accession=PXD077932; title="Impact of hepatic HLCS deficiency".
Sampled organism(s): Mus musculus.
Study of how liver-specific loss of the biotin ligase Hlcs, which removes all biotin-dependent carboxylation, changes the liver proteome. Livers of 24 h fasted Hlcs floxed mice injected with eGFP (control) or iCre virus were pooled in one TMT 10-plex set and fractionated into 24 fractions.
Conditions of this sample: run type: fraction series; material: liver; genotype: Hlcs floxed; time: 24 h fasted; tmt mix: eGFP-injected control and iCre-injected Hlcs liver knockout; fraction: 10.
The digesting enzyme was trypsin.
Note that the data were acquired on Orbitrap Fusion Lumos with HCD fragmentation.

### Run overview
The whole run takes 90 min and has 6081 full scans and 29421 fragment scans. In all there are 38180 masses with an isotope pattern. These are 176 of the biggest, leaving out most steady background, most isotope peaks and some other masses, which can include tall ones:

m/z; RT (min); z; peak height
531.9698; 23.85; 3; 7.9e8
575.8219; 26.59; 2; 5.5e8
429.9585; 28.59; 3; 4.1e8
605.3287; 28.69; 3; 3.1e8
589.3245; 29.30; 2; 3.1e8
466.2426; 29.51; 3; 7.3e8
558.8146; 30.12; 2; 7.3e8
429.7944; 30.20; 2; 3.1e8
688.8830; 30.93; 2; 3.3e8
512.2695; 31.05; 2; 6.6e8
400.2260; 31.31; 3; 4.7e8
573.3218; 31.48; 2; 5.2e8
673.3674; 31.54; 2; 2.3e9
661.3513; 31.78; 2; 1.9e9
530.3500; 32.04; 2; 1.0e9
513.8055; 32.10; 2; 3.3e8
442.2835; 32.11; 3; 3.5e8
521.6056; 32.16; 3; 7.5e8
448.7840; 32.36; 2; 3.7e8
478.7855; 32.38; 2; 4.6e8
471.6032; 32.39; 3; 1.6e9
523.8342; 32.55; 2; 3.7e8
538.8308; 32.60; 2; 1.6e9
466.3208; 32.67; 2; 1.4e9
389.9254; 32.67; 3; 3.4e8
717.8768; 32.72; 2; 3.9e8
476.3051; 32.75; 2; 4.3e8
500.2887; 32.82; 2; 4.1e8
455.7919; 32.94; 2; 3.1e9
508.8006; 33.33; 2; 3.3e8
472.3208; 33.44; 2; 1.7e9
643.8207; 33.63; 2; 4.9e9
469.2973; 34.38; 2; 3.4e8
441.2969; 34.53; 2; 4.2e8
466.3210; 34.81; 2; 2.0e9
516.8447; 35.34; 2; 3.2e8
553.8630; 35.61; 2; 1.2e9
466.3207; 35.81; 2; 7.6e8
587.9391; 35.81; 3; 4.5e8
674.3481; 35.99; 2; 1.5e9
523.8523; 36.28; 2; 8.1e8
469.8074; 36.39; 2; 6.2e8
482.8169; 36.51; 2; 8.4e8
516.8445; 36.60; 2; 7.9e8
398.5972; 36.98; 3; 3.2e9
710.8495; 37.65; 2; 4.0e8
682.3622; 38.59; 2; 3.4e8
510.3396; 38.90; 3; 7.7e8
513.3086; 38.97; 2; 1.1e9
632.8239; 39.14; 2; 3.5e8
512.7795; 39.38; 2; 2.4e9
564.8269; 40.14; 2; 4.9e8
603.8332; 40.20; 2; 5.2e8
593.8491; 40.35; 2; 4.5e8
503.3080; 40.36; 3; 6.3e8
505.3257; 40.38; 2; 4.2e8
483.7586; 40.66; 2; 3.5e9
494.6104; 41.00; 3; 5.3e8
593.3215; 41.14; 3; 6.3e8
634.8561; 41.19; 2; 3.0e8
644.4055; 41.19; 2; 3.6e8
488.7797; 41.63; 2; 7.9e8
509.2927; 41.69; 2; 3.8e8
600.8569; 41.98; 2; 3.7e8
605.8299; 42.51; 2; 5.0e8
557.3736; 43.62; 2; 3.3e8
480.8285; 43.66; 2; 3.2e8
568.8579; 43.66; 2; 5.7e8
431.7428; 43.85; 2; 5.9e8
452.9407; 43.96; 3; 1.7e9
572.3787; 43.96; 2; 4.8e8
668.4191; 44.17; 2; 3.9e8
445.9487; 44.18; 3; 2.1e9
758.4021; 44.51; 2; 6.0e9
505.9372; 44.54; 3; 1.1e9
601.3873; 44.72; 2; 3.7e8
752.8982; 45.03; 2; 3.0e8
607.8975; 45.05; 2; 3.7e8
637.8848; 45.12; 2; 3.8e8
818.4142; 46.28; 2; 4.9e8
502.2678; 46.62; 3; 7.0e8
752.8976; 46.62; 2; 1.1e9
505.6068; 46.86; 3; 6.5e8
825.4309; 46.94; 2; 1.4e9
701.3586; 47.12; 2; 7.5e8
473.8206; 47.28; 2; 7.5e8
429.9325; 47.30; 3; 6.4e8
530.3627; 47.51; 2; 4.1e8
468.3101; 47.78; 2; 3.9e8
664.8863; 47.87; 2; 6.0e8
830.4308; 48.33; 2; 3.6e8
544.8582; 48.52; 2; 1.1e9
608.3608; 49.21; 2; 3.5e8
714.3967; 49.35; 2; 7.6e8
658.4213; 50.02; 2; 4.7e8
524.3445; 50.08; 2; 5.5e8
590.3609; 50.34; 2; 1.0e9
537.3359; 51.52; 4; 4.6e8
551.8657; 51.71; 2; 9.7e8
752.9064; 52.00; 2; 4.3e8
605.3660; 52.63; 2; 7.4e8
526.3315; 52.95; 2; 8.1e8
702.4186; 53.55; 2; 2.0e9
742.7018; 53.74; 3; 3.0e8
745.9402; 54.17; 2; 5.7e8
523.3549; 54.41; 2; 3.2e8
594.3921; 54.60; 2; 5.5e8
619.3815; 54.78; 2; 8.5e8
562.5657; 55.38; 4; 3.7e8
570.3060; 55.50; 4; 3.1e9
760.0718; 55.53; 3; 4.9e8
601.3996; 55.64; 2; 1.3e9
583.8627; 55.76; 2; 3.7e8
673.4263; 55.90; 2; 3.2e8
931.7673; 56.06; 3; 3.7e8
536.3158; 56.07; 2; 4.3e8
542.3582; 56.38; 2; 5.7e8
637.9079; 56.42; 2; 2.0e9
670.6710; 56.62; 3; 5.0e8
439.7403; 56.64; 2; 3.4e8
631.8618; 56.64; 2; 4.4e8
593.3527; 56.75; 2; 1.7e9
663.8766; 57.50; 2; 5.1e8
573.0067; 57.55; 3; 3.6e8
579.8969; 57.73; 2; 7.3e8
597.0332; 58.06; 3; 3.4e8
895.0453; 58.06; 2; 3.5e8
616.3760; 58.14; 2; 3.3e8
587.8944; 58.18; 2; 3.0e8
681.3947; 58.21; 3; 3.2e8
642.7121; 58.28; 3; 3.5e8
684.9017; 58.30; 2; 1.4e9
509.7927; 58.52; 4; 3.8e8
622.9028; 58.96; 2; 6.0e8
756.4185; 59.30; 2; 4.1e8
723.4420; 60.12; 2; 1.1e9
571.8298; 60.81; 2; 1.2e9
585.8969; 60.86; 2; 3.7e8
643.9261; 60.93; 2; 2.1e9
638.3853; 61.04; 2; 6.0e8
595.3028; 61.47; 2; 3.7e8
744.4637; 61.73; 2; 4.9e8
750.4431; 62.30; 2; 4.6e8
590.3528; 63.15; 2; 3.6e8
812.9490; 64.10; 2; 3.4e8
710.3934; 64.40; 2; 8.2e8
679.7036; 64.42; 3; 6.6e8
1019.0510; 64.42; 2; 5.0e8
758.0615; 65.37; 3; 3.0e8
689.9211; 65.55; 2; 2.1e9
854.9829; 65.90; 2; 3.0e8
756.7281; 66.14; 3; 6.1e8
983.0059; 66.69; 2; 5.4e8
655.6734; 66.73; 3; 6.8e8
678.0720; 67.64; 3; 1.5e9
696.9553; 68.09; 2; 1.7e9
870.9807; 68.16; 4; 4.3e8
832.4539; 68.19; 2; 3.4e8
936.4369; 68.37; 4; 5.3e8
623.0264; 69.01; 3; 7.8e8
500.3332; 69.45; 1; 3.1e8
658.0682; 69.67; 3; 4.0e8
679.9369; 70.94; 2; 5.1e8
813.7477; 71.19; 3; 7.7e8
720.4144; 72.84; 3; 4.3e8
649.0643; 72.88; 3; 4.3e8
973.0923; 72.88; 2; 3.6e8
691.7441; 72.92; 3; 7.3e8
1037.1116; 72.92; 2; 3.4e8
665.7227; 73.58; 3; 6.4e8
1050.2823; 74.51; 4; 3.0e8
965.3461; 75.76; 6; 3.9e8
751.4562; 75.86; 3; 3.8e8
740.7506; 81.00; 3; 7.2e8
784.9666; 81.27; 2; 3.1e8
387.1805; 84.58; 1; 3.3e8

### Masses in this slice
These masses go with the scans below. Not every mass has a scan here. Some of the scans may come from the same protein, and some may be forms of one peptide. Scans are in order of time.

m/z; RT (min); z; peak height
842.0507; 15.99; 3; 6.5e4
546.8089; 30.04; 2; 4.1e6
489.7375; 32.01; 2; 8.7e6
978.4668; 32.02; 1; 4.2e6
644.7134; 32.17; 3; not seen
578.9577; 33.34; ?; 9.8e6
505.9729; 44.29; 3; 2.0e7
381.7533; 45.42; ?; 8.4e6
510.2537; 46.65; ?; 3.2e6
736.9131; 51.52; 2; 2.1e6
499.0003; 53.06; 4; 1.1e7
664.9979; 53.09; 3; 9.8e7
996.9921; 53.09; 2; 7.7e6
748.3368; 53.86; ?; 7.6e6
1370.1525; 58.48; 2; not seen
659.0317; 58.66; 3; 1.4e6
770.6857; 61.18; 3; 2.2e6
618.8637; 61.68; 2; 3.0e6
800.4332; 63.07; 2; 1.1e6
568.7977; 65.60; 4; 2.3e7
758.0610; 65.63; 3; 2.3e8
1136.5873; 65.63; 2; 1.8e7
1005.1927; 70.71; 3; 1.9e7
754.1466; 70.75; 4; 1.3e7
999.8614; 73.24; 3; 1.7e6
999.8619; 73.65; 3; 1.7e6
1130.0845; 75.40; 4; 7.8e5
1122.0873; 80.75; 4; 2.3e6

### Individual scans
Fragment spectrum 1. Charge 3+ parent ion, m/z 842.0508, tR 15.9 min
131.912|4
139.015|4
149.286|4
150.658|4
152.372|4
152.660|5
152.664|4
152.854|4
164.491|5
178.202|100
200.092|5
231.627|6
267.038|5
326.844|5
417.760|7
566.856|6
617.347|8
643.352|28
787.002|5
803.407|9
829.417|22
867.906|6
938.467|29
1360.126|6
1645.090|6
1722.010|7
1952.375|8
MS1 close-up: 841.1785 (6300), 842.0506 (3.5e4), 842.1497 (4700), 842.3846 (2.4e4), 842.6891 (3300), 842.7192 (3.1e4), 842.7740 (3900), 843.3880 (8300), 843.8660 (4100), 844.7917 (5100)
Assignment: unknown

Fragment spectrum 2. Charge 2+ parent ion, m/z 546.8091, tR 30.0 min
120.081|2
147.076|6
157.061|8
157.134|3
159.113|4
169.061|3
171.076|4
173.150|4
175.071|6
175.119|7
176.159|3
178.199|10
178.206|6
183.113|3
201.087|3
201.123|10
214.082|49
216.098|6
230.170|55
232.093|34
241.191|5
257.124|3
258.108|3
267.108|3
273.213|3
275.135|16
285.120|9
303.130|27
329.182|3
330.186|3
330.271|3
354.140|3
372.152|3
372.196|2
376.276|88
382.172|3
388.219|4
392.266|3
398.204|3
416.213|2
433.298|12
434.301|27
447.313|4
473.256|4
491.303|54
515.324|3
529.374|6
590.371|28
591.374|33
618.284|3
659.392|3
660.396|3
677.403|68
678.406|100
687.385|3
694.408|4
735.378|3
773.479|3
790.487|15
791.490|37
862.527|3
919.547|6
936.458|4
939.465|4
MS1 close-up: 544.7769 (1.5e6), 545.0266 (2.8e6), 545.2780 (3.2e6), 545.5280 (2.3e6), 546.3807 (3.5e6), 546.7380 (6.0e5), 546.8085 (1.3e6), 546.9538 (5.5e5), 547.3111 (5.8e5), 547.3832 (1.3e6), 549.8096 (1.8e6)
Assignment: SSGALSVDK(+229.16)
Probability correct: 99%
From: Microtubule-associated protein 4 (Map4, P27546)
Marked peaks: y1 at 376.276 | y2 at 491.303 | y3 at 590.371 | y4 at 677.403 | y5 at 790.487 | b2 at 175.071 | b3 at 232.093 | b4 at 303.130 | b5 at 416.213 | y4-H2O at 659.392 | b2-H2O at 157.061 | b3-H2O at 214.082 | b4-H2O at 285.120 | b5-H2O at 398.204 | a2 at 147.076 | a4 at 275.135 | a5 at 388.219 | internal LS-H2O at 183.113 | internal LS at 201.123 | internal SGA at 216.098 | internal SGAL at 329.182 | whole tag at 230.170

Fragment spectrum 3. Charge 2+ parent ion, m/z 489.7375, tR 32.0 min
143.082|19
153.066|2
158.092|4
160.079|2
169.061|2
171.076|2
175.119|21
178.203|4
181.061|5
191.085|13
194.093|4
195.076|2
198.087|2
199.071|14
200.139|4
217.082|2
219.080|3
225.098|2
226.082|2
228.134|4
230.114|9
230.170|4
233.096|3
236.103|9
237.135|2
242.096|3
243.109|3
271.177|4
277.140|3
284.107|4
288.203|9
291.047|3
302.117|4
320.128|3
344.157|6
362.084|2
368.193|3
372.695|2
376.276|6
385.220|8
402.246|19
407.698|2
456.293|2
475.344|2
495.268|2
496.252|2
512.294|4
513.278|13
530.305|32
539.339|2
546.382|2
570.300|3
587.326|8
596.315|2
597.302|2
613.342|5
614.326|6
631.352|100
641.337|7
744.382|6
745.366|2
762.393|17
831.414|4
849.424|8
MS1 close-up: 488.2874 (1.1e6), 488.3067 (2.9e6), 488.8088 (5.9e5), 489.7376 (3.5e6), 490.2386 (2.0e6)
Assignment: (+42.01)-SSMTQNLR
Probability correct: 99%
From: Acyl-coenzyme A thioesterase 13 (Acot13, Q9CQR4)
Marked peaks: y1 at 175.119 | y2 at 288.203 | y3 at 402.246 | y4 at 530.305 | y5 at 631.352 | y6 at 762.393 | y7 at 849.424 | b2 at 217.082 | y1-NH3 at 158.092 | y2-NH3 at 271.177 | y3-NH3 at 385.220 | y4-H2O at 512.294 | y4-NH3 at 513.278 | y5-H2O at 613.342 | y5-NH3 at 614.326 | y6-H2O at 744.382 | y6-NH3 at 745.366 | y6-H2O++ at 372.695 | y7-H2O at 831.414 | b2-H2O at 199.071 | a3 at 320.128 | internal SM-CO at 191.085 | internal NL-CO at 200.139 | internal SM at 219.080 | internal NL at 228.134 | internal TQ at 230.114 | internal MT at 233.096 | internal QN at 243.109 | internal TQN at 344.157

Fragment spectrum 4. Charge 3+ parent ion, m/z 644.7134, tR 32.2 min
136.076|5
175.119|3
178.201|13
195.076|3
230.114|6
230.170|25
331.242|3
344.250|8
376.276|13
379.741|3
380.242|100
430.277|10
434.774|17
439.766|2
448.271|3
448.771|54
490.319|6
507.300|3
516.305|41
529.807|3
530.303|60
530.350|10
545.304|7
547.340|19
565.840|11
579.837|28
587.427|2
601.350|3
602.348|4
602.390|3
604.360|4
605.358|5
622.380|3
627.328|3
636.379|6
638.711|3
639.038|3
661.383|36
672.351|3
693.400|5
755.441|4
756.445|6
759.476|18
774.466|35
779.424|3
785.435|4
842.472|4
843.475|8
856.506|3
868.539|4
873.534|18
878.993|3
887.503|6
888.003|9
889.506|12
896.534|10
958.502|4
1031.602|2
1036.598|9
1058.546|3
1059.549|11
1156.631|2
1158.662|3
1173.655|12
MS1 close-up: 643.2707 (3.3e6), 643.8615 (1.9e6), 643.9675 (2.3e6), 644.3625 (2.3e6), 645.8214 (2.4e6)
Assignment: (+229.16)-K(+229.16)GDHYVLNGNK(+229.16)
Probability correct: 99%
From: Isovaleryl-CoA dehydrogenase, mitochondrial (Ivd, Q9JHI5)
Marked peaks: y1 at 376.276 | y2 at 490.319 | y3 at 547.340 | y4 at 661.383 | y5 at 774.466 | y6 at 873.534 | y7 at 1036.598 | y8 at 1173.655 | b1 at 587.427 | b3 at 759.476 | b3++ at 380.242 | b4 at 896.534 | b4++ at 448.771 | b5++ at 530.303 | b6 at 1158.662 | b6++ at 579.837 | b7++ at 636.379 | b8++ at 693.400 | y6-NH3 at 856.506 | y8-NH3 at 1156.631 | b4-H2O++ at 439.766 | a4 at 868.539 | prec-H2O+++ at 638.711 | prec-NH3+++ at 639.038 | Imm-Y at 136.076 | whole tag at 230.170

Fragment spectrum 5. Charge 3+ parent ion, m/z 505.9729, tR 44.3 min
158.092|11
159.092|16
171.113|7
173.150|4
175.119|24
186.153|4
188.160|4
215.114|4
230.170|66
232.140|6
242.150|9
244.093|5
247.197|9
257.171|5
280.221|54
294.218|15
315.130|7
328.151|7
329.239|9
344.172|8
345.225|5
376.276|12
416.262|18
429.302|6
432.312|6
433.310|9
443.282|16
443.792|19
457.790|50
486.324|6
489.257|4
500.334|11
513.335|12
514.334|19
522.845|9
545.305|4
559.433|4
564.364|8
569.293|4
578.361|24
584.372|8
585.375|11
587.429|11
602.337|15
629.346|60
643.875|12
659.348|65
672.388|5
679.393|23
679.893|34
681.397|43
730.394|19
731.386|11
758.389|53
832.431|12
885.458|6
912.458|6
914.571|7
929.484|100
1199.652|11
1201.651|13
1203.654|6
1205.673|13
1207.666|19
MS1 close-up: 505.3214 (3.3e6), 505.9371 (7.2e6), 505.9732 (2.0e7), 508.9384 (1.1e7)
Assignment: (+229.16)-K(+229.16)PTEIQWR
Probability correct: 99%
From: Large ribosomal subunit protein uL24m (Mrpl24, Q9CQ06)
Marked peaks: y1 at 175.119 | y3 at 489.257 | y4 at 602.337 | y5 at 731.386 | y6 at 832.431 | y7 at 929.484 | b1 at 587.429 | b1++ at 294.218 | b4 at 914.571 | b4++ at 457.790 | b5++ at 514.334 | b6++ at 578.361 | y1-NH3 at 158.092 | y2-NH3 at 344.172 | y7-NH3 at 912.458 | a1 at 559.433 | internal PTE at 328.151 | internal PTEIQ at 569.293 | Imm-W at 159.092 | whole tag at 230.170
Probable second peptide in the scan: (+229.16)-VNADEVGGEALGR [z=3] - y2 at 232.140 | y3 at 345.225 | y4 at 416.262 | b2 at 443.282 | y5 at 545.305 | b4 at 629.346 | y7 at 659.348 | b5 at 758.389

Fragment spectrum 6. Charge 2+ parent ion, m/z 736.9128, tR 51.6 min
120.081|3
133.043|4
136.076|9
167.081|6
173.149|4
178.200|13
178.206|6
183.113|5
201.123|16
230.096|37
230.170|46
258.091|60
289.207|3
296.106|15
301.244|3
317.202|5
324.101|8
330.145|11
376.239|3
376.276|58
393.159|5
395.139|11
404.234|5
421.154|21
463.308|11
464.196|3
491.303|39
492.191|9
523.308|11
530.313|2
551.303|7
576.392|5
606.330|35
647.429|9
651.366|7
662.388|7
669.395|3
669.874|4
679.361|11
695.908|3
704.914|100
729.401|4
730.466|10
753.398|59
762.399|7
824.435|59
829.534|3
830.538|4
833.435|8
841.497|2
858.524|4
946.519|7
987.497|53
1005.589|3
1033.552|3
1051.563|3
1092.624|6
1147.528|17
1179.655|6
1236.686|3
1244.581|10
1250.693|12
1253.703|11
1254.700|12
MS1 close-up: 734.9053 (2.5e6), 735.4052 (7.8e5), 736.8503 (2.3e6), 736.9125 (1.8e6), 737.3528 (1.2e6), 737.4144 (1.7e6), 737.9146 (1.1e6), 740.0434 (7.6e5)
Assignment: (+229.16)-SSFQM(+15.99)ALSK(+229.16)
Probability correct: 90%
From: Isocitrate dehydrogenase [NADP] cytoplasmic (Idh1, O88844)
Marked peaks: y1 at 376.276 | y2 at 463.308 | y3 at 576.392 | y4 at 647.429 | b1 at 317.202 | b2 at 404.234 | b3 at 551.303 | b4 at 679.361 | y5-CH4SO at 730.466 | y6-CH4SO at 858.524 | y7-CH4SO at 1005.589 | y8-CH4SO at 1092.624 | b5-CH4SO at 762.399 | b6-CH4SO at 833.435 | b7-CH4SO at 946.519 | b8-CH4SO at 1033.552 | a1 at 289.207 | a2 at 376.239 | a3 at 523.308 | a4 at 651.366 | prec-CH4SO++ at 704.914 | Imm-F at 120.081 | whole tag at 230.170

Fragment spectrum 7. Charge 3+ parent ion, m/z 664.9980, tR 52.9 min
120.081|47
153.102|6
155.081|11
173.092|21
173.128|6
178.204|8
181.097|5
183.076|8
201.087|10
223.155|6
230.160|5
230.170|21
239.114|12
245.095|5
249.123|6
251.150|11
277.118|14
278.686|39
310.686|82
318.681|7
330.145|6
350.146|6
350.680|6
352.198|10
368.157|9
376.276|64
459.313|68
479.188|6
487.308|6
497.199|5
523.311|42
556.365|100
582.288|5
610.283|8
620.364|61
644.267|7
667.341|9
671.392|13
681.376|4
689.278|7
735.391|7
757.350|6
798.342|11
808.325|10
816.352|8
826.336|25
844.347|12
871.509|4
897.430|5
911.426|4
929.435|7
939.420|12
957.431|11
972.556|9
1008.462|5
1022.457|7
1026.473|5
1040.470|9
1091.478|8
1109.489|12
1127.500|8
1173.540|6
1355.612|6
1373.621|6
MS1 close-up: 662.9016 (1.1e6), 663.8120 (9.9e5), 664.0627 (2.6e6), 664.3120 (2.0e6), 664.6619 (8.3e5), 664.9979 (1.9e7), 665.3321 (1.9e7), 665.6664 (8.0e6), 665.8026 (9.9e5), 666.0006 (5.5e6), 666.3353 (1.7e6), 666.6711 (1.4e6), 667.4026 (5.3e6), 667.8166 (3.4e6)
Assignment: EAFEETHLTSLDPM(+15.99)K(+229.16)
Probability correct: 99%
From: Pyridoxine-5'-phosphate oxidase (Pnpo, Q91XF0)
Marked peaks: y1 at 376.276 | y2 at 523.311 | y3 at 620.364 | y3++ at 310.686 | y4 at 735.391 | b2 at 201.087 | b7 at 844.347 | b8 at 957.431 | b12 at 1373.621 | y2-CH4SO at 459.313 | y3-CH4SO at 556.365 | y3-CH4SO++ at 278.686 | y4-CH4SO at 671.392 | y6-CH4SO at 871.509 | y7-CH4SO at 972.556 | b2-H2O at 183.076 | b3-H2O at 330.145 | b6-H2O at 689.278 | b7-H2O at 826.336 | b8-H2O at 939.420 | b9-H2O at 1040.470 | b10-H2O at 1127.500 | b12-H2O at 1355.612 | a2 at 173.092 | a7 at 816.352 | a8 at 929.435 | internal HL-CO at 223.155 | internal TH at 239.114 | internal PM(+15.99) at 245.095 | internal FE-CO at 249.123 | internal HL at 251.150 | internal FE at 277.118 | internal ETH-H2O at 350.146 | internal THL at 352.198 | internal ETH at 368.157 | internal EETH at 497.199 | Imm-F at 120.081 | whole tag at 230.170

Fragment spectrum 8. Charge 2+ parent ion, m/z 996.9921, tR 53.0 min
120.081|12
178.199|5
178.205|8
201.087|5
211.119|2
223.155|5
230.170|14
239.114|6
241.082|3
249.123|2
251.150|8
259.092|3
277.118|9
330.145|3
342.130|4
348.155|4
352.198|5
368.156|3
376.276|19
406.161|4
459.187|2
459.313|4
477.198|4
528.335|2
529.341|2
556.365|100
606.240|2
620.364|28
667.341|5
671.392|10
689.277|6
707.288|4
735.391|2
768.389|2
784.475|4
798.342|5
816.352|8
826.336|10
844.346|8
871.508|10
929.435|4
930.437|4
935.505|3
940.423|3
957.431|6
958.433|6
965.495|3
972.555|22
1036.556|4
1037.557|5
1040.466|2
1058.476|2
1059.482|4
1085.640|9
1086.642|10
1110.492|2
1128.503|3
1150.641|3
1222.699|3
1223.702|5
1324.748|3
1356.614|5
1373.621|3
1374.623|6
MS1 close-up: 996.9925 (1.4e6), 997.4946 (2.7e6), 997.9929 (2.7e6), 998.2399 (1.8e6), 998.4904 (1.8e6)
The same neutral mass as scan 7, in a different charge state and at about the same time. Shared peaks include that scan's b2, b7, b8, b12, y1, y3 and y4.
Assignment: EAFEETHLTSLDPM(+15.99)K(+229.16)
Probability correct: 95%
From: Pyridoxine-5'-phosphate oxidase (Pnpo, Q91XF0)
Marked peaks: y1 at 376.276 | y3 at 620.364 | y4 at 735.391 | y6 at 935.505 | y7 at 1036.556 | b2 at 201.087 | b3 at 348.155 | b4 at 477.198 | b5 at 606.240 | b6 at 707.288 | b7 at 844.346 | b8 at 957.431 | b9 at 1058.476 | b12 at 1373.621 | y2-CH4SO at 459.313 | y3-CH4SO at 556.365 | y4-CH4SO at 671.392 | y5-CH4SO at 784.475 | y6-CH4SO at 871.508 | y7-CH4SO at 972.555 | y8-CH4SO at 1085.640 | y9-CH4SO at 1222.699 | b3-H2O at 330.145 | b4-H2O at 459.187 | b6-H2O at 689.277 | b7-H2O at 826.336 | b9-H2O at 1040.466 | a7 at 816.352 | a8 at 929.435 | internal THL at 352.198 | internal ETH at 368.156 | internal FEE at 406.161 | Imm-F at 120.081 | whole tag at 230.170 | a8 isotope at 930.437 | b8 isotope at 958.433 | y7 isotope at 1037.557 | y8-CH4SO isotope at 1086.642

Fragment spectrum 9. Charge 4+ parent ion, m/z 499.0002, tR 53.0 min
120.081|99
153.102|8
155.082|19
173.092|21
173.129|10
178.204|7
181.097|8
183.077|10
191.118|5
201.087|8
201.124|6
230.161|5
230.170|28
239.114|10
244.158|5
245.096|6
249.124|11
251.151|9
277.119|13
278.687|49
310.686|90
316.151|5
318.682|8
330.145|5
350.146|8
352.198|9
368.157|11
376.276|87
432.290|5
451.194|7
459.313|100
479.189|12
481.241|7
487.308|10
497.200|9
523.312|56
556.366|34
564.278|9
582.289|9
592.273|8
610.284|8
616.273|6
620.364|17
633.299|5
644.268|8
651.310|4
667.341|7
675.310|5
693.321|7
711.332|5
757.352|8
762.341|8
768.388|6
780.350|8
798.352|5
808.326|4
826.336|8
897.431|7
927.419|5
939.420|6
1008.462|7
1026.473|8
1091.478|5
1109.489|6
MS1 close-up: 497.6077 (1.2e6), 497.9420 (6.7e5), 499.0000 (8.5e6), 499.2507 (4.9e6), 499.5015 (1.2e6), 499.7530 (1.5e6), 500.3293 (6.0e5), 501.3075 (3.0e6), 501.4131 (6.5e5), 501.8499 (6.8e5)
Same neutral mass as scan 7, at another charge and at about the same time. The peaks in common include that scan's b2, y1, y2, y3 and y3++.
Assignment: EAFEETHLTSLDPM(+15.99)K(+229.16)
Probability correct: 70%
From: Pyridoxine-5'-phosphate oxidase (Pnpo, Q91XF0), if the peptide is right
Marked peaks: y1 at 376.276 | y2 at 523.312 | y3 at 620.364 | y3++ at 310.686 | b2 at 201.087 | y2-CH4SO at 459.313 | y3-CH4SO at 556.366 | y3-CH4SO++ at 278.687 | b2-H2O at 183.077 | b3-H2O at 330.145 | b7-H2O at 826.336 | b8-H2O at 939.420 | a2 at 173.092 | internal SL-CO at 173.129 | internal SL at 201.124 | internal TH at 239.114 | internal PM(+15.99) at 245.096 | internal FE-CO at 249.124 | internal HL at 251.151 | internal FE at 277.119 | internal SLD at 316.151 | internal ETH-H2O at 350.146 | internal THL at 352.198 | internal ETH at 368.157 | internal ETHL at 481.241 | internal EETH at 497.200 | Imm-F at 120.081 | whole tag at 230.170

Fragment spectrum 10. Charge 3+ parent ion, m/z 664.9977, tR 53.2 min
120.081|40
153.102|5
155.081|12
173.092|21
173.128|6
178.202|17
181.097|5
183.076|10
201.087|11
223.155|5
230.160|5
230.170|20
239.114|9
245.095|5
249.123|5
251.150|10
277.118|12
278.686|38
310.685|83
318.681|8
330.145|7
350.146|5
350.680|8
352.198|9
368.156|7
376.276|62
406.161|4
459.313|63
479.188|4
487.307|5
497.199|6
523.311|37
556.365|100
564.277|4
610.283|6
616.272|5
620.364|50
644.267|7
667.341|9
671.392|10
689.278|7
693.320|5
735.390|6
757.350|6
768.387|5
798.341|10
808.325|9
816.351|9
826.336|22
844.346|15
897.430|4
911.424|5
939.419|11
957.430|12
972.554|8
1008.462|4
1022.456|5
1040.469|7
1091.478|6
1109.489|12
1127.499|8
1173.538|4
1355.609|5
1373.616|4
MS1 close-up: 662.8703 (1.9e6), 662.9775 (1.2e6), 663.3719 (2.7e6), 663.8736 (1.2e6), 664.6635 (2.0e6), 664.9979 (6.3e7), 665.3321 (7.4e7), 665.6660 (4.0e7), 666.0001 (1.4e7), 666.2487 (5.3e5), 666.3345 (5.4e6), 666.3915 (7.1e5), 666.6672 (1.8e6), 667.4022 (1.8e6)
Same precursor as scan 7 and at about the same time. Recurring here: scan 7's b7, b8, b12, y1, y2, y3, y3++ and y4.
Assignment: EAFEETHLTSLDPM(+15.99)K(+229.16)
Probability correct: 99%
From: Pyridoxine-5'-phosphate oxidase (Pnpo, Q91XF0)
Marked peaks: y1 at 376.276 | y2 at 523.311 | y3 at 620.364 | y3++ at 310.685 | y4 at 735.390 | b2 at 201.087 | b7 at 844.346 | b8 at 957.430 | b12 at 1373.616 | y2-CH4SO at 459.313 | y3-CH4SO at 556.365 | y3-CH4SO++ at 278.686 | y4-CH4SO at 671.392 | y7-CH4SO at 972.554 | b2-H2O at 183.076 | b3-H2O at 330.145 | b6-H2O at 689.278 | b7-H2O at 826.336 | b8-H2O at 939.419 | b9-H2O at 1040.469 | b10-H2O at 1127.499 | b12-H2O at 1355.609 | a2 at 173.092 | a7 at 816.351 | internal HL-CO at 223.155 | internal TH at 239.114 | internal PM(+15.99) at 245.095 | internal FE-CO at 249.123 | internal HL at 251.150 | internal FE at 277.118 | internal ETH-H2O at 350.146 | internal THL at 352.198 | internal ETH at 368.156 | internal FEE at 406.161 | internal EETH at 497.199 | Imm-F at 120.081 | whole tag at 230.170

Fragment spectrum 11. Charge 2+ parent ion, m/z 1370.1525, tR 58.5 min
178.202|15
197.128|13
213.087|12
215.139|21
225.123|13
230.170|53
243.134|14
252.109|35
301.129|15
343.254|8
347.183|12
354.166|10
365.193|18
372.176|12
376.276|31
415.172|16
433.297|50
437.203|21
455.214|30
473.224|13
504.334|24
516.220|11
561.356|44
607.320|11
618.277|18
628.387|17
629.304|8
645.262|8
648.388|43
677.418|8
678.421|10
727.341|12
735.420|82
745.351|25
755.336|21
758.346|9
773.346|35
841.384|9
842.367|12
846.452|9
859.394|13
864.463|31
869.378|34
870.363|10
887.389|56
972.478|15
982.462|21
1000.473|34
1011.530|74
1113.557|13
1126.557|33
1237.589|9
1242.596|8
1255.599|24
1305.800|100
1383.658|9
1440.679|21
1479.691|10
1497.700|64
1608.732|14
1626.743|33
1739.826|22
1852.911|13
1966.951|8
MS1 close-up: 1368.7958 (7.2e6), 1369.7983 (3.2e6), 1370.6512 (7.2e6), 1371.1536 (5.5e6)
Assignment: EIETYHNLLEGGQEDFESSGAGK(+229.16)
Probability correct: 99%
From: Keratin, type I cytoskeletal 9 (KRT9, P35527, Homo sapiens) (or a close relative), a common contaminant
Marked peaks: y1 at 376.276 | y2 at 433.297 | y3 at 504.334 | y4 at 561.356 | y5 at 648.388 | y6 at 735.420 | y7 at 864.463 | y8 at 1011.530 | y9 at 1126.557 | y10 at 1255.599 | y11 at 1383.658 | y12 at 1440.679 | y13 at 1497.700 | y14 at 1626.743 | y15 at 1739.826 | y16 at 1852.911 | y17 at 1966.951 | b2 at 243.134 | b3 at 372.176 | b4 at 473.224 | b6 at 773.346 | b7 at 887.389 | b8 at 1000.473 | b9 at 1113.557 | b10 at 1242.596 | y7-H2O at 846.452 | y10-H2O at 1237.589 | y13-H2O at 1479.691 | y14-H2O at 1608.732 | b2-H2O at 225.123 | b3-H2O at 354.166 | b4-H2O at 455.214 | b5-H2O at 618.277 | b6-H2O at 755.336 | b7-H2O at 869.378 | b7-NH3 at 870.363 | b8-H2O at 982.462 | a2 at 215.139 | a6 at 745.351 | a7 at 859.394 | a8 at 972.478 | internal HN at 252.109 | internal YH at 301.129 | internal HNL at 365.193 | internal YHN at 415.172 | internal TYHN at 516.220 | whole tag at 230.170

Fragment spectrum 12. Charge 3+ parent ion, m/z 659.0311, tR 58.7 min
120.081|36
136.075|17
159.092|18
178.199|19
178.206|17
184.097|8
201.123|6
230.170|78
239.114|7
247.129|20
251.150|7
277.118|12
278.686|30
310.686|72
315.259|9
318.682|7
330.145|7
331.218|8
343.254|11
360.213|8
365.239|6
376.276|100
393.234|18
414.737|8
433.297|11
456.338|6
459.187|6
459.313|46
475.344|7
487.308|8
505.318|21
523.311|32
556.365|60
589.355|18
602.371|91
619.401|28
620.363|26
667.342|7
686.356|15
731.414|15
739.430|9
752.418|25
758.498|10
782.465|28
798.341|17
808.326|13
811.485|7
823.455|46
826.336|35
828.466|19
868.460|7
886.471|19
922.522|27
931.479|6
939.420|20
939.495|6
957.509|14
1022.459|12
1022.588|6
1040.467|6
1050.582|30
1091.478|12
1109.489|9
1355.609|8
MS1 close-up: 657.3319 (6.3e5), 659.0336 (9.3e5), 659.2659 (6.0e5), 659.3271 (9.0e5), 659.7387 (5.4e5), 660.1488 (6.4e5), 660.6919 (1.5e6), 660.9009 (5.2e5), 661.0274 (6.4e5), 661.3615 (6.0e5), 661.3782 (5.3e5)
Assignment: (+229.16)-YPVYAVQWHPEK(+229.16)
Probability correct: 99%
From: Gamma-glutamyl hydrolase (Ggh, Q9Z0L8)
Marked peaks: y1 at 376.276 | y2 at 505.318 | y3 at 602.371 | y4 at 739.430 | b1 at 393.234 | b3 at 589.355 | b4 at 752.418 | b5 at 823.455 | b6 at 922.522 | b7 at 1050.582 | y2-H2O at 487.308 | a1 at 365.239 | a7 at 1022.588 | Imm-Y at 136.075 | Imm-W at 159.092 | whole tag at 230.170

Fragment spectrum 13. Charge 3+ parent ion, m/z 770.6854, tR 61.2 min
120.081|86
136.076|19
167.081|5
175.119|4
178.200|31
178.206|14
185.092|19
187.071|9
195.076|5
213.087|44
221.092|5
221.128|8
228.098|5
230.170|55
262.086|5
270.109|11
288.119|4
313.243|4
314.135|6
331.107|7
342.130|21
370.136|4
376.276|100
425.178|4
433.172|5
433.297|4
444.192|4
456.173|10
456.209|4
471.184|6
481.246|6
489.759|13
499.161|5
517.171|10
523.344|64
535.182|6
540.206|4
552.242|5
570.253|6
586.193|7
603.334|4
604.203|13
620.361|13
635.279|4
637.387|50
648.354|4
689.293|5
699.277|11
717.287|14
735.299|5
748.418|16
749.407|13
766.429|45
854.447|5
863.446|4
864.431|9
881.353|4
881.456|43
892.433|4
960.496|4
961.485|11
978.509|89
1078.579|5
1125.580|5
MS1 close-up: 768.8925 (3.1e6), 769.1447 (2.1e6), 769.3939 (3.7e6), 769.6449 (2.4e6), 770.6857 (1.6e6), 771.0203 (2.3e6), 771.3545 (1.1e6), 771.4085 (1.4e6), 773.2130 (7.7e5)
Assignment: DGTGGM(+15.99)SIYGETFPDENFK(+229.16)
Probability correct: 99%
From: Peptidyl-prolyl cis-trans isomerase C (Ppic, P30412)
Marked peaks: y1 at 376.276 | y2 at 523.344 | y3 at 637.387 | y4 at 766.429 | y5 at 881.456 | y6 at 978.509 | y6++ at 489.759 | y7 at 1125.580 | b6 at 535.182 | b8 at 735.299 | y3-NH3 at 620.361 | y4-H2O at 748.418 | y4-NH3 at 749.407 | y5-H2O at 863.446 | y5-NH3 at 864.431 | y6-H2O at 960.496 | y6-NH3 at 961.485 | y6-NH3++ at 481.246 | b5-H2O at 370.136 | b6-CH4SO at 471.184 | b6-H2O at 517.171 | b7-H2O at 604.203 | b8-H2O at 717.287 | internal PD-CO at 185.092 | internal GE at 187.071 | internal PD at 213.087 | internal YG at 221.092 | internal GGM(+15.99) at 262.086 | internal GET-H2O at 270.109 | internal GET at 288.119 | internal PDE at 342.130 | internal PDEN at 456.173 | Imm-F at 120.081 | Imm-Y at 136.076 | whole tag at 230.170

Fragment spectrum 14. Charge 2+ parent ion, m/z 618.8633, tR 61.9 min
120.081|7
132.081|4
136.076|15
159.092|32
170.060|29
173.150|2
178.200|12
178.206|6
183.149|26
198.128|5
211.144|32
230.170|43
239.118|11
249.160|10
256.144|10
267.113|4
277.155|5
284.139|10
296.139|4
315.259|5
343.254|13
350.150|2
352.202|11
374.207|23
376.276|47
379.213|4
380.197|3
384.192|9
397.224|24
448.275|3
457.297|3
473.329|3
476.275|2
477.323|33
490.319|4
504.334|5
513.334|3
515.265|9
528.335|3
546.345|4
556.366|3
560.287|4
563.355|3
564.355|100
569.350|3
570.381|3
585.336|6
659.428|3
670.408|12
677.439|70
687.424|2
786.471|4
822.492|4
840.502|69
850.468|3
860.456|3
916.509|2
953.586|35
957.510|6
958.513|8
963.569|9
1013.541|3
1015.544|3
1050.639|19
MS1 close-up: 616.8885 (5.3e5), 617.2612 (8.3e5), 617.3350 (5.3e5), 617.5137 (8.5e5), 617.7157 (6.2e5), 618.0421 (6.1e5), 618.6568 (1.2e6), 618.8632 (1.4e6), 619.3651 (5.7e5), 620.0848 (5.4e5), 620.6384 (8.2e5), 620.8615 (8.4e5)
Assignment: WPLYLSTK(+229.16)
Probability correct: 99%
From: Isocitrate dehydrogenase [NADP] cytoplasmic (Idh1, O88844) (or a close relative)
Marked peaks: y1 at 376.276 | y2 at 477.323 | y3 at 564.355 | y4 at 677.439 | y5 at 840.502 | y6 at 953.586 | y7 at 1050.639 | b2 at 284.139 | b3 at 397.224 | b4 at 560.287 | y3-H2O at 546.345 | y4-H2O at 659.428 | y5-H2O at 822.492 | b3-H2O at 379.213 | a2 at 256.144 | internal PL-CO at 183.149 | internal PL at 211.144 | internal LY-CO at 249.160 | internal LY at 277.155 | internal PLY at 374.207 | Imm-Y at 136.076 | Imm-W at 159.092 | whole tag at 230.170

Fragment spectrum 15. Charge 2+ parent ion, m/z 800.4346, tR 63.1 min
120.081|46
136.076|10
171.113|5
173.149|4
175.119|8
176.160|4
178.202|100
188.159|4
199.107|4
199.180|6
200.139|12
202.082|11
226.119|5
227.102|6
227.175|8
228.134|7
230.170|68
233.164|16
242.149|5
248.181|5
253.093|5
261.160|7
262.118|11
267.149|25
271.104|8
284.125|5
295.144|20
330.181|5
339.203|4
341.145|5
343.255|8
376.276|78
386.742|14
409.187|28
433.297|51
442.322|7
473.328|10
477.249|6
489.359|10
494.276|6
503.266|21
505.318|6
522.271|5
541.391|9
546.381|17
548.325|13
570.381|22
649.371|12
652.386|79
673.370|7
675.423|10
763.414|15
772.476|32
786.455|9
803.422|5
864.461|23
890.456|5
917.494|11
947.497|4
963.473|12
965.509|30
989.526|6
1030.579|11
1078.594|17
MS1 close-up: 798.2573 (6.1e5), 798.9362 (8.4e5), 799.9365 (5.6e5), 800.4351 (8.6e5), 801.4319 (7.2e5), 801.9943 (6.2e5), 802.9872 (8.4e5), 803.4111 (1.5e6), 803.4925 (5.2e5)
Assignment: FFNILTTNTDGK(+229.16)
Probability correct: 99%
From: Gamma-glutamyl hydrolase (Ggh, Q9Z0L8)
Marked peaks: y1 at 376.276 | y2 at 433.297 | y3 at 548.325 | y4 at 649.371 | y5 at 763.414 | y6 at 864.461 | y7 at 965.509 | y8 at 1078.594 | b2 at 295.144 | b3 at 409.187 | b4 at 522.271 | y7-H2O at 947.497 | a2 at 267.149 | a4 at 494.276 | Imm-F at 120.081 | whole tag at 230.170

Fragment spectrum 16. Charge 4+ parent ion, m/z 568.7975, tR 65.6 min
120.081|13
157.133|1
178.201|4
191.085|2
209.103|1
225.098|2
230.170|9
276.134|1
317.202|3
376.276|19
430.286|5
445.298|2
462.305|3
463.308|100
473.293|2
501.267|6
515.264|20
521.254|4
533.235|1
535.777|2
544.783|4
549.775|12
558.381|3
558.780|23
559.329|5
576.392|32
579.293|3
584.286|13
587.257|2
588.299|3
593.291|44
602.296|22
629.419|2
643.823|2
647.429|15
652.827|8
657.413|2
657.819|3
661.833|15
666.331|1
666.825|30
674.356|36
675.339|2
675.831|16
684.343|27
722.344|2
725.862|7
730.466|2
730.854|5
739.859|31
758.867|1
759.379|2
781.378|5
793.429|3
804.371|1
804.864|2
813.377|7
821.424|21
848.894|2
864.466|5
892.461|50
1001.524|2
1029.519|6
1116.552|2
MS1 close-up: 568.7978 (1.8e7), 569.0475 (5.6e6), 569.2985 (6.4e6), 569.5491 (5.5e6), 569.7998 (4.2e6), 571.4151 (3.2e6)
Against scan 6, the neutral mass is about 799.35 Da heavier. Shared peaks include scan 6's b1, y1, y2, y3 and y4.
Assignment: (+229.16)-SIEDFAHSSFQM(+15.99)ALSK(+229.16)
Probability correct: 99%
From: Isocitrate dehydrogenase [NADP] cytoplasmic (Idh1, O88844)
Marked peaks: y1 at 376.276 | y2 at 463.308 | y3 at 576.392 | y4 at 647.429 | b1 at 317.202 | b2 at 430.286 | b3 at 559.329 | b4 at 674.356 | b5 at 821.424 | b6 at 892.461 | b7 at 1029.519 | b7++ at 515.264 | b8 at 1116.552 | b8++ at 558.780 | b9++ at 602.296 | b10++ at 675.831 | b11++ at 739.859 | b12++ at 813.377 | b13++ at 848.894 | y2-H2O at 445.298 | y3-H2O at 558.381 | y4-H2O at 629.419 | y5-CH4SO at 730.466 | b8-H2O++ at 549.775 | b9-H2O++ at 593.291 | b10-H2O++ at 666.825 | b11-H2O++ at 730.854 | b12-H2O++ at 804.371 | b12-NH3++ at 804.864 | a5 at 793.429 | a6 at 864.466 | a7 at 1001.524 | internal AH at 209.103 | internal HS at 225.098 | internal FQ at 276.134 | Imm-F at 120.081 | whole tag at 230.170

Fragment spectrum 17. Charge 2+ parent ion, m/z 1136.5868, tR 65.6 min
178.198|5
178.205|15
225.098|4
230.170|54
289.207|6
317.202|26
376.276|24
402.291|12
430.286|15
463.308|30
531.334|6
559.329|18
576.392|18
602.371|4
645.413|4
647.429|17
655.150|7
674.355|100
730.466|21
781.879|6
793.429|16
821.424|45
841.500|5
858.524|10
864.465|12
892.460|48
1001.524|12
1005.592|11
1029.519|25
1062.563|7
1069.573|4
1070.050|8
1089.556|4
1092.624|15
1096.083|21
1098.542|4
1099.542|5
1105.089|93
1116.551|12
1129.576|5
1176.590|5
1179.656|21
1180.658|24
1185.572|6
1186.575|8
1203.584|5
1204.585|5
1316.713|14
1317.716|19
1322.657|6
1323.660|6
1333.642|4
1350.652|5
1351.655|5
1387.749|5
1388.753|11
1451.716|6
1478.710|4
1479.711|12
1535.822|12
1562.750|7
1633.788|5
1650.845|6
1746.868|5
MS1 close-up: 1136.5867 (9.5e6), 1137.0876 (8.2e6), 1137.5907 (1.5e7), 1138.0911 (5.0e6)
Same neutral mass as scan 16, at another charge and at about the same time. Recurring here: that scan's b5, b6, b7, b8, y1, y2, y3 and y4.
Assignment: (+229.16)-SIEDFAHSSFQM(+15.99)ALSK(+229.16)
Probability correct: 99%
From: Isocitrate dehydrogenase [NADP] cytoplasmic (Idh1, O88844)
Marked peaks: y1 at 376.276 | y2 at 463.308 | y3 at 576.392 | y4 at 647.429 | b1 at 317.202 | b2 at 430.286 | b3 at 559.329 | b4 at 674.355 | b5 at 821.424 | b6 at 892.460 | b7 at 1029.519 | b8 at 1116.551 | b9 at 1203.584 | b10 at 1350.652 | b11 at 1478.710 | y5-CH4SO at 730.466 | y6-CH4SO at 858.524 | y7-CH4SO at 1005.592 | y8-CH4SO at 1092.624 | y9-CH4SO at 1179.656 | y10-CH4SO at 1316.713 | y11-CH4SO at 1387.749 | b8-H2O at 1098.542 | b9-H2O at 1185.572 | a1 at 289.207 | a2 at 402.291 | a3 at 531.334 | a5 at 793.429 | a6 at 864.465 | a7 at 1001.524 | a10 at 1322.657 | internal HS at 225.098 | whole tag at 230.170 | b8-H2O isotope at 1099.542 | y9-CH4SO isotope at 1180.658 | b9-H2O isotope at 1186.575 | b9 isotope at 1204.585 | y10-CH4SO isotope at 1317.716 | a10 isotope at 1323.660 | b10 isotope at 1351.655

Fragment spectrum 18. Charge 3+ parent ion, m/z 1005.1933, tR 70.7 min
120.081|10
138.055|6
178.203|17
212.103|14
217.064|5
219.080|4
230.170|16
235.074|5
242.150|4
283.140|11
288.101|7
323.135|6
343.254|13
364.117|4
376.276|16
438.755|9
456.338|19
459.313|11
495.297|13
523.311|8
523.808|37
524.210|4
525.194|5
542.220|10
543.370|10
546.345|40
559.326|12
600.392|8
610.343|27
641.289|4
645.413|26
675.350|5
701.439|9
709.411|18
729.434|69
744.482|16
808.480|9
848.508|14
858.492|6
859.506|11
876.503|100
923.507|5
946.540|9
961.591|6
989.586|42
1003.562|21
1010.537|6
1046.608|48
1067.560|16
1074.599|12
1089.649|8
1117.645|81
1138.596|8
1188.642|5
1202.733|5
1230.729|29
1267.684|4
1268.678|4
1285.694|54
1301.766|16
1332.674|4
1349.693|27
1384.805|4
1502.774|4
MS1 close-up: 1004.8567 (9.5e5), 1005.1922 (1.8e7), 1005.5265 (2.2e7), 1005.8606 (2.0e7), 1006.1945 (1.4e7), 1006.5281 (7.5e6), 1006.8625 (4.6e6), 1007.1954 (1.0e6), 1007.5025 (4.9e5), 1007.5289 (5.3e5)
Assignment: (+229.16)-LISGEFIGALAM(+15.99)SEPNAGSDVVSM(+15.99)K(+229.16)
Probability correct: 99%
From: Isovaleryl-CoA dehydrogenase, mitochondrial (Ivd, Q9JHI5)
Marked peaks: y1 at 376.276 | y2 at 523.311 | y3 at 610.343 | y4 at 709.411 | y5 at 808.480 | y6 at 923.507 | y7 at 1010.537 | y8 at 1067.560 | y9 at 1138.596 | y11 at 1349.693 | y11++ at 675.350 | b1 at 343.254 | b2 at 456.338 | b3 at 543.370 | b4 at 600.392 | b5 at 729.434 | b6 at 876.503 | b7 at 989.586 | b8 at 1046.608 | b9 at 1117.645 | b10 at 1230.729 | b11 at 1301.766 | y2-CH4SO at 459.313 | y3-CH4SO at 546.345 | y4-CH4SO at 645.413 | y5-CH4SO at 744.482 | y6-CH4SO at 859.506 | y7-CH4SO at 946.540 | y8-CH4SO at 1003.562 | y9-CH4SO at 1074.599 | y10-CH4SO at 1188.642 | y11-CH4SO at 1285.694 | y11-NH3 at 1332.674 | b6-H2O at 858.492 | b12-CH4SO at 1384.805 | a5 at 701.439 | a6 at 848.508 | a7 at 961.591 | a9 at 1089.649 | a10 at 1202.733 | internal PN at 212.103 | internal M(+15.99)S-H2O at 217.064 | internal AM(+15.99) at 219.080 | internal M(+15.99)S at 235.074 | internal IGA at 242.150 | internal PNA at 283.140 | internal M(+15.99)SE at 364.117 | internal PNAGSD at 542.220 | Imm-F at 120.081 | whole tag at 230.170

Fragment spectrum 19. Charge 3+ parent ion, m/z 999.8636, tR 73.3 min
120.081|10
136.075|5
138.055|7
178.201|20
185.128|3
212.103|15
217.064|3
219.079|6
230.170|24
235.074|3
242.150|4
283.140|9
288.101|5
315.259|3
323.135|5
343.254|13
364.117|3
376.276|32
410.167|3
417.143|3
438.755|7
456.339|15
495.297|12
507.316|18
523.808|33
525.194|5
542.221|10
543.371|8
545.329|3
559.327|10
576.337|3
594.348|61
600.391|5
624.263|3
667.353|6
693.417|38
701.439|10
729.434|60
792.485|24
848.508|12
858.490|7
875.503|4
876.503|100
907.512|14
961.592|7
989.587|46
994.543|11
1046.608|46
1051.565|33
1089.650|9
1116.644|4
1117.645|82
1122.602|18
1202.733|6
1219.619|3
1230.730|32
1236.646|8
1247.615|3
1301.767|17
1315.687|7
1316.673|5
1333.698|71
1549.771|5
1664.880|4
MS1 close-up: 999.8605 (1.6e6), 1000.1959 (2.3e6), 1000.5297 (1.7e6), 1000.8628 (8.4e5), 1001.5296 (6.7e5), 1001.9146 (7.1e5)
Against scan 18, the neutral mass is about 15.99 Da lighter. The peaks in common include that scan's b5, b6, b7, b8, b9, b10, b11 and y1. Shifted by that mass: scan 18's y2 to 507.316, y3 to 594.348, y4 to 693.417, y5 to 792.485, y6 to 907.512.
Assignment: (+229.16)-LISGEFIGALAM(+15.99)SEPNAGSDVVSMK(+229.16)
Probability correct: 99%
From: Isovaleryl-CoA dehydrogenase, mitochondrial (Ivd, Q9JHI5)
Marked peaks: y1 at 376.276 | y2 at 507.316 | y3 at 594.348 | y4 at 693.417 | y5 at 792.485 | y6 at 907.512 | y7 at 994.543 | y8 at 1051.565 | y9 at 1122.602 | y10 at 1236.646 | y11 at 1333.698 | y11++ at 667.353 | y13 at 1549.771 | b1 at 343.254 | b2 at 456.339 | b3 at 543.371 | b4 at 600.391 | b5 at 729.434 | b6 at 876.503 | b7 at 989.587 | b8 at 1046.608 | b9 at 1117.645 | b10 at 1230.730 | b11 at 1301.767 | b14 at 1664.880 | y3-H2O at 576.337 | y10-NH3 at 1219.619 | y11-H2O at 1315.687 | y11-NH3 at 1316.673 | b6-H2O at 858.490 | a1 at 315.259 | a5 at 701.439 | a6 at 848.508 | a7 at 961.592 | a9 at 1089.650 | a10 at 1202.733 | internal AL at 185.128 | internal PN at 212.103 | internal M(+15.99)S-H2O at 217.064 | internal AM(+15.99) at 219.079 | internal M(+15.99)S at 235.074 | internal IGA at 242.150 | internal PNA at 283.140 | internal M(+15.99)SE at 364.117 | internal PNAGSD at 542.221 | Imm-F at 120.081 | whole tag at 230.170

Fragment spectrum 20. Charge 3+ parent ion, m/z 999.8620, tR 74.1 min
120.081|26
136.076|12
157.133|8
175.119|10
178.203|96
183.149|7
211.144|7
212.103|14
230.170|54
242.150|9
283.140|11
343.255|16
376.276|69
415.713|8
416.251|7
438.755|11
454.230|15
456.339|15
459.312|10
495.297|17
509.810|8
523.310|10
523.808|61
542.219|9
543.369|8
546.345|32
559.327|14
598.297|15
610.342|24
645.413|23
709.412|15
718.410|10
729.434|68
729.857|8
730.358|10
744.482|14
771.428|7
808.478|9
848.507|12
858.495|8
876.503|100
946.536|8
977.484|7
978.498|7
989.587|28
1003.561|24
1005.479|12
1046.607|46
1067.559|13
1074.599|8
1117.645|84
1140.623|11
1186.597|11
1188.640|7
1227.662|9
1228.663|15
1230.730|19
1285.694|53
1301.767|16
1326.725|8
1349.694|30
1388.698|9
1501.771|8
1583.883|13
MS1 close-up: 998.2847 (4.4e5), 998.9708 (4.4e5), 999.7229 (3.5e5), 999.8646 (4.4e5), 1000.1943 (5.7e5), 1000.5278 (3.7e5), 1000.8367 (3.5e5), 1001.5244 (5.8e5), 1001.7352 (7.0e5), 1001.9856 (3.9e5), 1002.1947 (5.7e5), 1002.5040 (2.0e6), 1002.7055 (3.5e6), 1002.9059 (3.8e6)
The same precursor as scan 19. A modification may sit on another residue here, which would move the fragments between the two sites. Shared peaks include that scan's b5, b6, b7, b8, b9, b10, b11 and y1.
Assignment: (+229.16)-LISGEFIGALAMSEPNAGSDVVSM(+15.99)K(+229.16)
Probability correct: 99%
From: Isovaleryl-CoA dehydrogenase, mitochondrial (Ivd, Q9JHI5)
Marked peaks: y1 at 376.276 | y2 at 523.310 | y3 at 610.342 | y4 at 709.412 | y5 at 808.478 | y8 at 1067.559 | y11 at 1349.694 | b1 at 343.255 | b2 at 456.339 | b3 at 543.369 | b5 at 729.434 | b6 at 876.503 | b7 at 989.587 | b8 at 1046.607 | b9 at 1117.645 | b10 at 1230.730 | b11 at 1301.767 | y2-CH4SO at 459.312 | y3-CH4SO at 546.345 | y4-CH4SO at 645.413 | y5-CH4SO at 744.482 | y7-CH4SO at 946.536 | y8-CH4SO at 1003.561 | y9-CH4SO at 1074.599 | y10-CH4SO at 1188.640 | y11-CH4SO at 1285.694 | y13-CH4SO at 1501.771 | b6-H2O at 858.495 | a6 at 848.507 | internal PN at 212.103 | internal IGA at 242.150 | internal PNA at 283.140 | internal PNAGSD at 542.219 | Imm-F at 120.081 | whole tag at 230.170

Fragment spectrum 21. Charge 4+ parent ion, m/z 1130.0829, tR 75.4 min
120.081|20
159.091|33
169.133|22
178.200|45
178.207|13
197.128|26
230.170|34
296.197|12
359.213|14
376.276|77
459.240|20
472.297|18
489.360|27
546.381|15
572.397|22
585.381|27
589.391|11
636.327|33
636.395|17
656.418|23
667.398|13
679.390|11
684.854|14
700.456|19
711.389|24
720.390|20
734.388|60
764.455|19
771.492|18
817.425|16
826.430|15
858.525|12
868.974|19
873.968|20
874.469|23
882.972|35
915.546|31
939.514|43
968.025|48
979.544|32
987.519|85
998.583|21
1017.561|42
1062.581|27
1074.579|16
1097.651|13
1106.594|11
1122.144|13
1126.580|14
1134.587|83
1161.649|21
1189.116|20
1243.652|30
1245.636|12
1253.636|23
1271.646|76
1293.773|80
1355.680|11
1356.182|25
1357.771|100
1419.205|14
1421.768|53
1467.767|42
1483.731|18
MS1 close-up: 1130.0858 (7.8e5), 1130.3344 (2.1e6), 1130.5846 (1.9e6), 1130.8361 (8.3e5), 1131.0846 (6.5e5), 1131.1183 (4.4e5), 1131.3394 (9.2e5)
Assignment: (+229.16)-ELLASEDFHPVPSIIGVNNDEFGWSIPVVM(+15.99)GSAQM(+15.99)IK(+229.16)
Probability correct: 99%
From: Acylcarnitine hydrolase (Ces2c, Q91WG0)
Marked peaks: y1 at 376.276 | y2 at 489.360 | y3 at 636.395 | y4 at 764.455 | y7 at 979.544 | y8 at 1126.580 | y11 at 1421.768 | y11++ at 711.389 | b1 at 359.213 | b2 at 472.297 | b3 at 585.381 | b4 at 656.418 | b7 at 987.519 | b8 at 1134.587 | b9 at 1271.646 | b9++ at 636.327 | b10++ at 684.854 | b11 at 1467.767 | b11++ at 734.388 | b13++ at 826.430 | b14++ at 882.972 | b15++ at 939.514 | b16++ at 968.025 | b17++ at 1017.561 | b18++ at 1074.579 | b20++ at 1189.116 | b21++ at 1253.636 | b23++ at 1355.680 | y3-CH4SO at 572.397 | y4-CH4SO at 700.456 | y5-CH4SO at 771.492 | y6-CH4SO at 858.525 | y7-CH4SO at 915.546 | y8-CH4SO at 1062.581 | y9-CH4SO at 1161.649 | y11-CH4SO at 1357.771 | y11-CH4SO++ at 679.390 | b13-H2O++ at 817.425 | b14-H2O++ at 873.968 | b25-NH3++ at 1483.731 | a8 at 1106.594 | a9 at 1243.652 | internal PV-CO at 169.133 | internal PV at 197.128 | internal PVV at 296.197 | Imm-F at 120.081 | Imm-W at 159.091 | whole tag at 230.170 | b14-H2O++ isotope at 874.469 | b23++ isotope at 1356.182

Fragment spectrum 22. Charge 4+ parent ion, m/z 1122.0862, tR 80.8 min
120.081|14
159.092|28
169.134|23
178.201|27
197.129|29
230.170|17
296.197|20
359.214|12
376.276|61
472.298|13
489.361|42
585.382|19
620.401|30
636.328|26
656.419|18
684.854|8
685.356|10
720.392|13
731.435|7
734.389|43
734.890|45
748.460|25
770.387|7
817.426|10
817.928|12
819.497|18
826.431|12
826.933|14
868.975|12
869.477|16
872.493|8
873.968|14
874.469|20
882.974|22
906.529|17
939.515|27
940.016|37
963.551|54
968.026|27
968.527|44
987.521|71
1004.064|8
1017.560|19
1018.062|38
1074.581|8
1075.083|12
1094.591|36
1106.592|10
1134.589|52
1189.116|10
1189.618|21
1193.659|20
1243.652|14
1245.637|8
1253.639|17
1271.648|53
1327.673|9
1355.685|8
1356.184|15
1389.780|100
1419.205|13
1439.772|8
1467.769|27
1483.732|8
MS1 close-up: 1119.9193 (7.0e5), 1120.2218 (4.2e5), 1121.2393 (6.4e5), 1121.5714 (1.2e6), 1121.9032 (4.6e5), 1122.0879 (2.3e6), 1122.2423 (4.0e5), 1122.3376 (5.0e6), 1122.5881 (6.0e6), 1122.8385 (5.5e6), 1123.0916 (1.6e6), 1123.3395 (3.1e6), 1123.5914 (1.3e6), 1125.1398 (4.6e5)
Relative to scan 21, the neutral mass is about 31.99 Da lighter. Shared peaks include that scan's b16++, b17++, b18++, b20++, b21++, b23++, y1 and y2. Moved by the same mass: that scan's y8 to 1094.591, y11 to 1389.780.
Assignment: (+229.16)-ELLASEDFHPVPSIIGVNNDEFGWSIPVVMGSAQMIK(+229.16)
Probability correct: 99%
From: Acylcarnitine hydrolase (Ces2c, Q91WG0)
Marked peaks: y1 at 376.276 | y2 at 489.361 | y3 at 620.401 | y4 at 748.460 | y5 at 819.497 | y6 at 906.529 | y7 at 963.551 | y8 at 1094.591 | y9 at 1193.659 | y11 at 1389.780 | b1 at 359.214 | b2 at 472.298 | b3 at 585.382 | b4 at 656.419 | b6 at 872.493 | b7 at 987.521 | b8 at 1134.589 | b9 at 1271.648 | b9++ at 636.328 | b10++ at 684.854 | b11 at 1467.769 | b11++ at 734.389 | b13++ at 826.431 | b14++ at 882.974 | b15++ at 939.515 | b16++ at 968.026 | b17++ at 1017.560 | b18++ at 1074.581 | b20++ at 1189.116 | b21++ at 1253.639 | b23++ at 1355.685 | y4-NH3 at 731.435 | b13-H2O++ at 817.426 | b14-H2O++ at 873.968 | b25-NH3++ at 1483.732 | a8 at 1106.592 | a9 at 1243.652 | a11 at 1439.772 | internal PV-CO at 169.134 | internal PV at 197.129 | internal PVV at 296.197 | Imm-F at 120.081 | Imm-W at 159.092 | whole tag at 230.170 | b10++ isotope at 685.356 | b11++ isotope at 734.890 | b13-H2O++ isotope at 817.928 | b13++ isotope at 826.933 | b14-H2O++ isotope at 874.469 | b15++ isotope at 940.016 | b16++ isotope at 968.527 | b17++ isotope at 1018.062 | b18++ isotope at 1075.083 | b20++ isotope at 1189.618 | b23++ isotope at 1356.184

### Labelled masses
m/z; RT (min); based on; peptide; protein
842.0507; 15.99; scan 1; unknown; -
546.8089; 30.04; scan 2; SSGALSVDK(+229.16); Map4
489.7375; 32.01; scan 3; (+42.01)-SSMTQNLR; Acot13
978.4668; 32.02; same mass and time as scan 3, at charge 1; (+42.01)-SSMTQNLR; Acot13
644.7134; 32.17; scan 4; (+229.16)-K(+229.16)GDHYVLNGNK(+229.16); Ivd
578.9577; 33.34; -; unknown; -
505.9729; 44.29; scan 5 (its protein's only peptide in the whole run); (+229.16)-K(+229.16)PTEIQWR; Mrpl24 (rests on one peptide)
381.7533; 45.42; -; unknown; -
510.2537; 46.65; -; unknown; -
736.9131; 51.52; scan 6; (+229.16)-SSFQM(+15.99)ALSK(+229.16); Idh1
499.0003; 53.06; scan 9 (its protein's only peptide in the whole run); EAFEETHLTSLDPM(+15.99)K(+229.16) (uncertain); Pnpo, if the peptide is right (rests on one peptide)
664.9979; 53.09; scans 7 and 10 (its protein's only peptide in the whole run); EAFEETHLTSLDPM(+15.99)K(+229.16); Pnpo (rests on one peptide)
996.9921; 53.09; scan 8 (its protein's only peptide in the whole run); EAFEETHLTSLDPM(+15.99)K(+229.16); Pnpo (rests on one peptide)
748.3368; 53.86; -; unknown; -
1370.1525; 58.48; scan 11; EIETYHNLLEGGQEDFESSGAGK(+229.16); KRT9 of Homo sapiens (or a close relative), a contaminant
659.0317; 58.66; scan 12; (+229.16)-YPVYAVQWHPEK(+229.16); Ggh
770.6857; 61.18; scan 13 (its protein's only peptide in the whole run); DGTGGM(+15.99)SIYGETFPDENFK(+229.16); Ppic (rests on one peptide)
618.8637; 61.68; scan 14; WPLYLSTK(+229.16); Idh1 (or a close relative)
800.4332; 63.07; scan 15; FFNILTTNTDGK(+229.16); Ggh
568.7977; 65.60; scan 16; (+229.16)-SIEDFAHSSFQM(+15.99)ALSK(+229.16); Idh1
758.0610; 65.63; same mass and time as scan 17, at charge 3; (+229.16)-SIEDFAHSSFQM(+15.99)ALSK(+229.16); Idh1
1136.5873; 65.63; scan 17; (+229.16)-SIEDFAHSSFQM(+15.99)ALSK(+229.16); Idh1
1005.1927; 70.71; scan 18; (+229.16)-LISGEFIGALAM(+15.99)SEPNAGSDVVSM(+15.99)K(+229.16); Ivd
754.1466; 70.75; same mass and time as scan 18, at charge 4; (+229.16)-LISGEFIGALAM(+15.99)SEPNAGSDVVSM(+15.99)K(+229.16); Ivd
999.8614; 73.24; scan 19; (+229.16)-LISGEFIGALAM(+15.99)SEPNAGSDVVSMK(+229.16); Ivd
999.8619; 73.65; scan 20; (+229.16)-LISGEFIGALAMSEPNAGSDVVSM(+15.99)K(+229.16); Ivd
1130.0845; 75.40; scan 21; (+229.16)-ELLASEDFHPVPSIIGVNNDEFGWSIPVVM(+15.99)GSAQM(+15.99)IK(+229.16); Ces2c
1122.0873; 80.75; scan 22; (+229.16)-ELLASEDFHPVPSIIGVNNDEFGWSIPVVMGSAQMIK(+229.16); Ces2c

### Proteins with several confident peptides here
- Scans 4, 18, 19 and 20: 2 peptides of Isovaleryl-CoA dehydrogenase, mitochondrial (Ivd, Q9JHI5). These scans cover residues 154-178 and 184-194 of its 424 residues.
- Scans 6, 14, 16 and 17: 3 peptides of Isocitrate dehydrogenase [NADP] cytoplasmic (Idh1, O88844). These scans cover residues 188-203 and 205-212 of its 414 residues. 1 of the peptides could also come from a close relative.
- Scans 12 and 15: 2 peptides of Gamma-glutamyl hydrolase (Ggh, Q9Z0L8). These scans cover residues 212-223 and 235-246 of its 317 residues.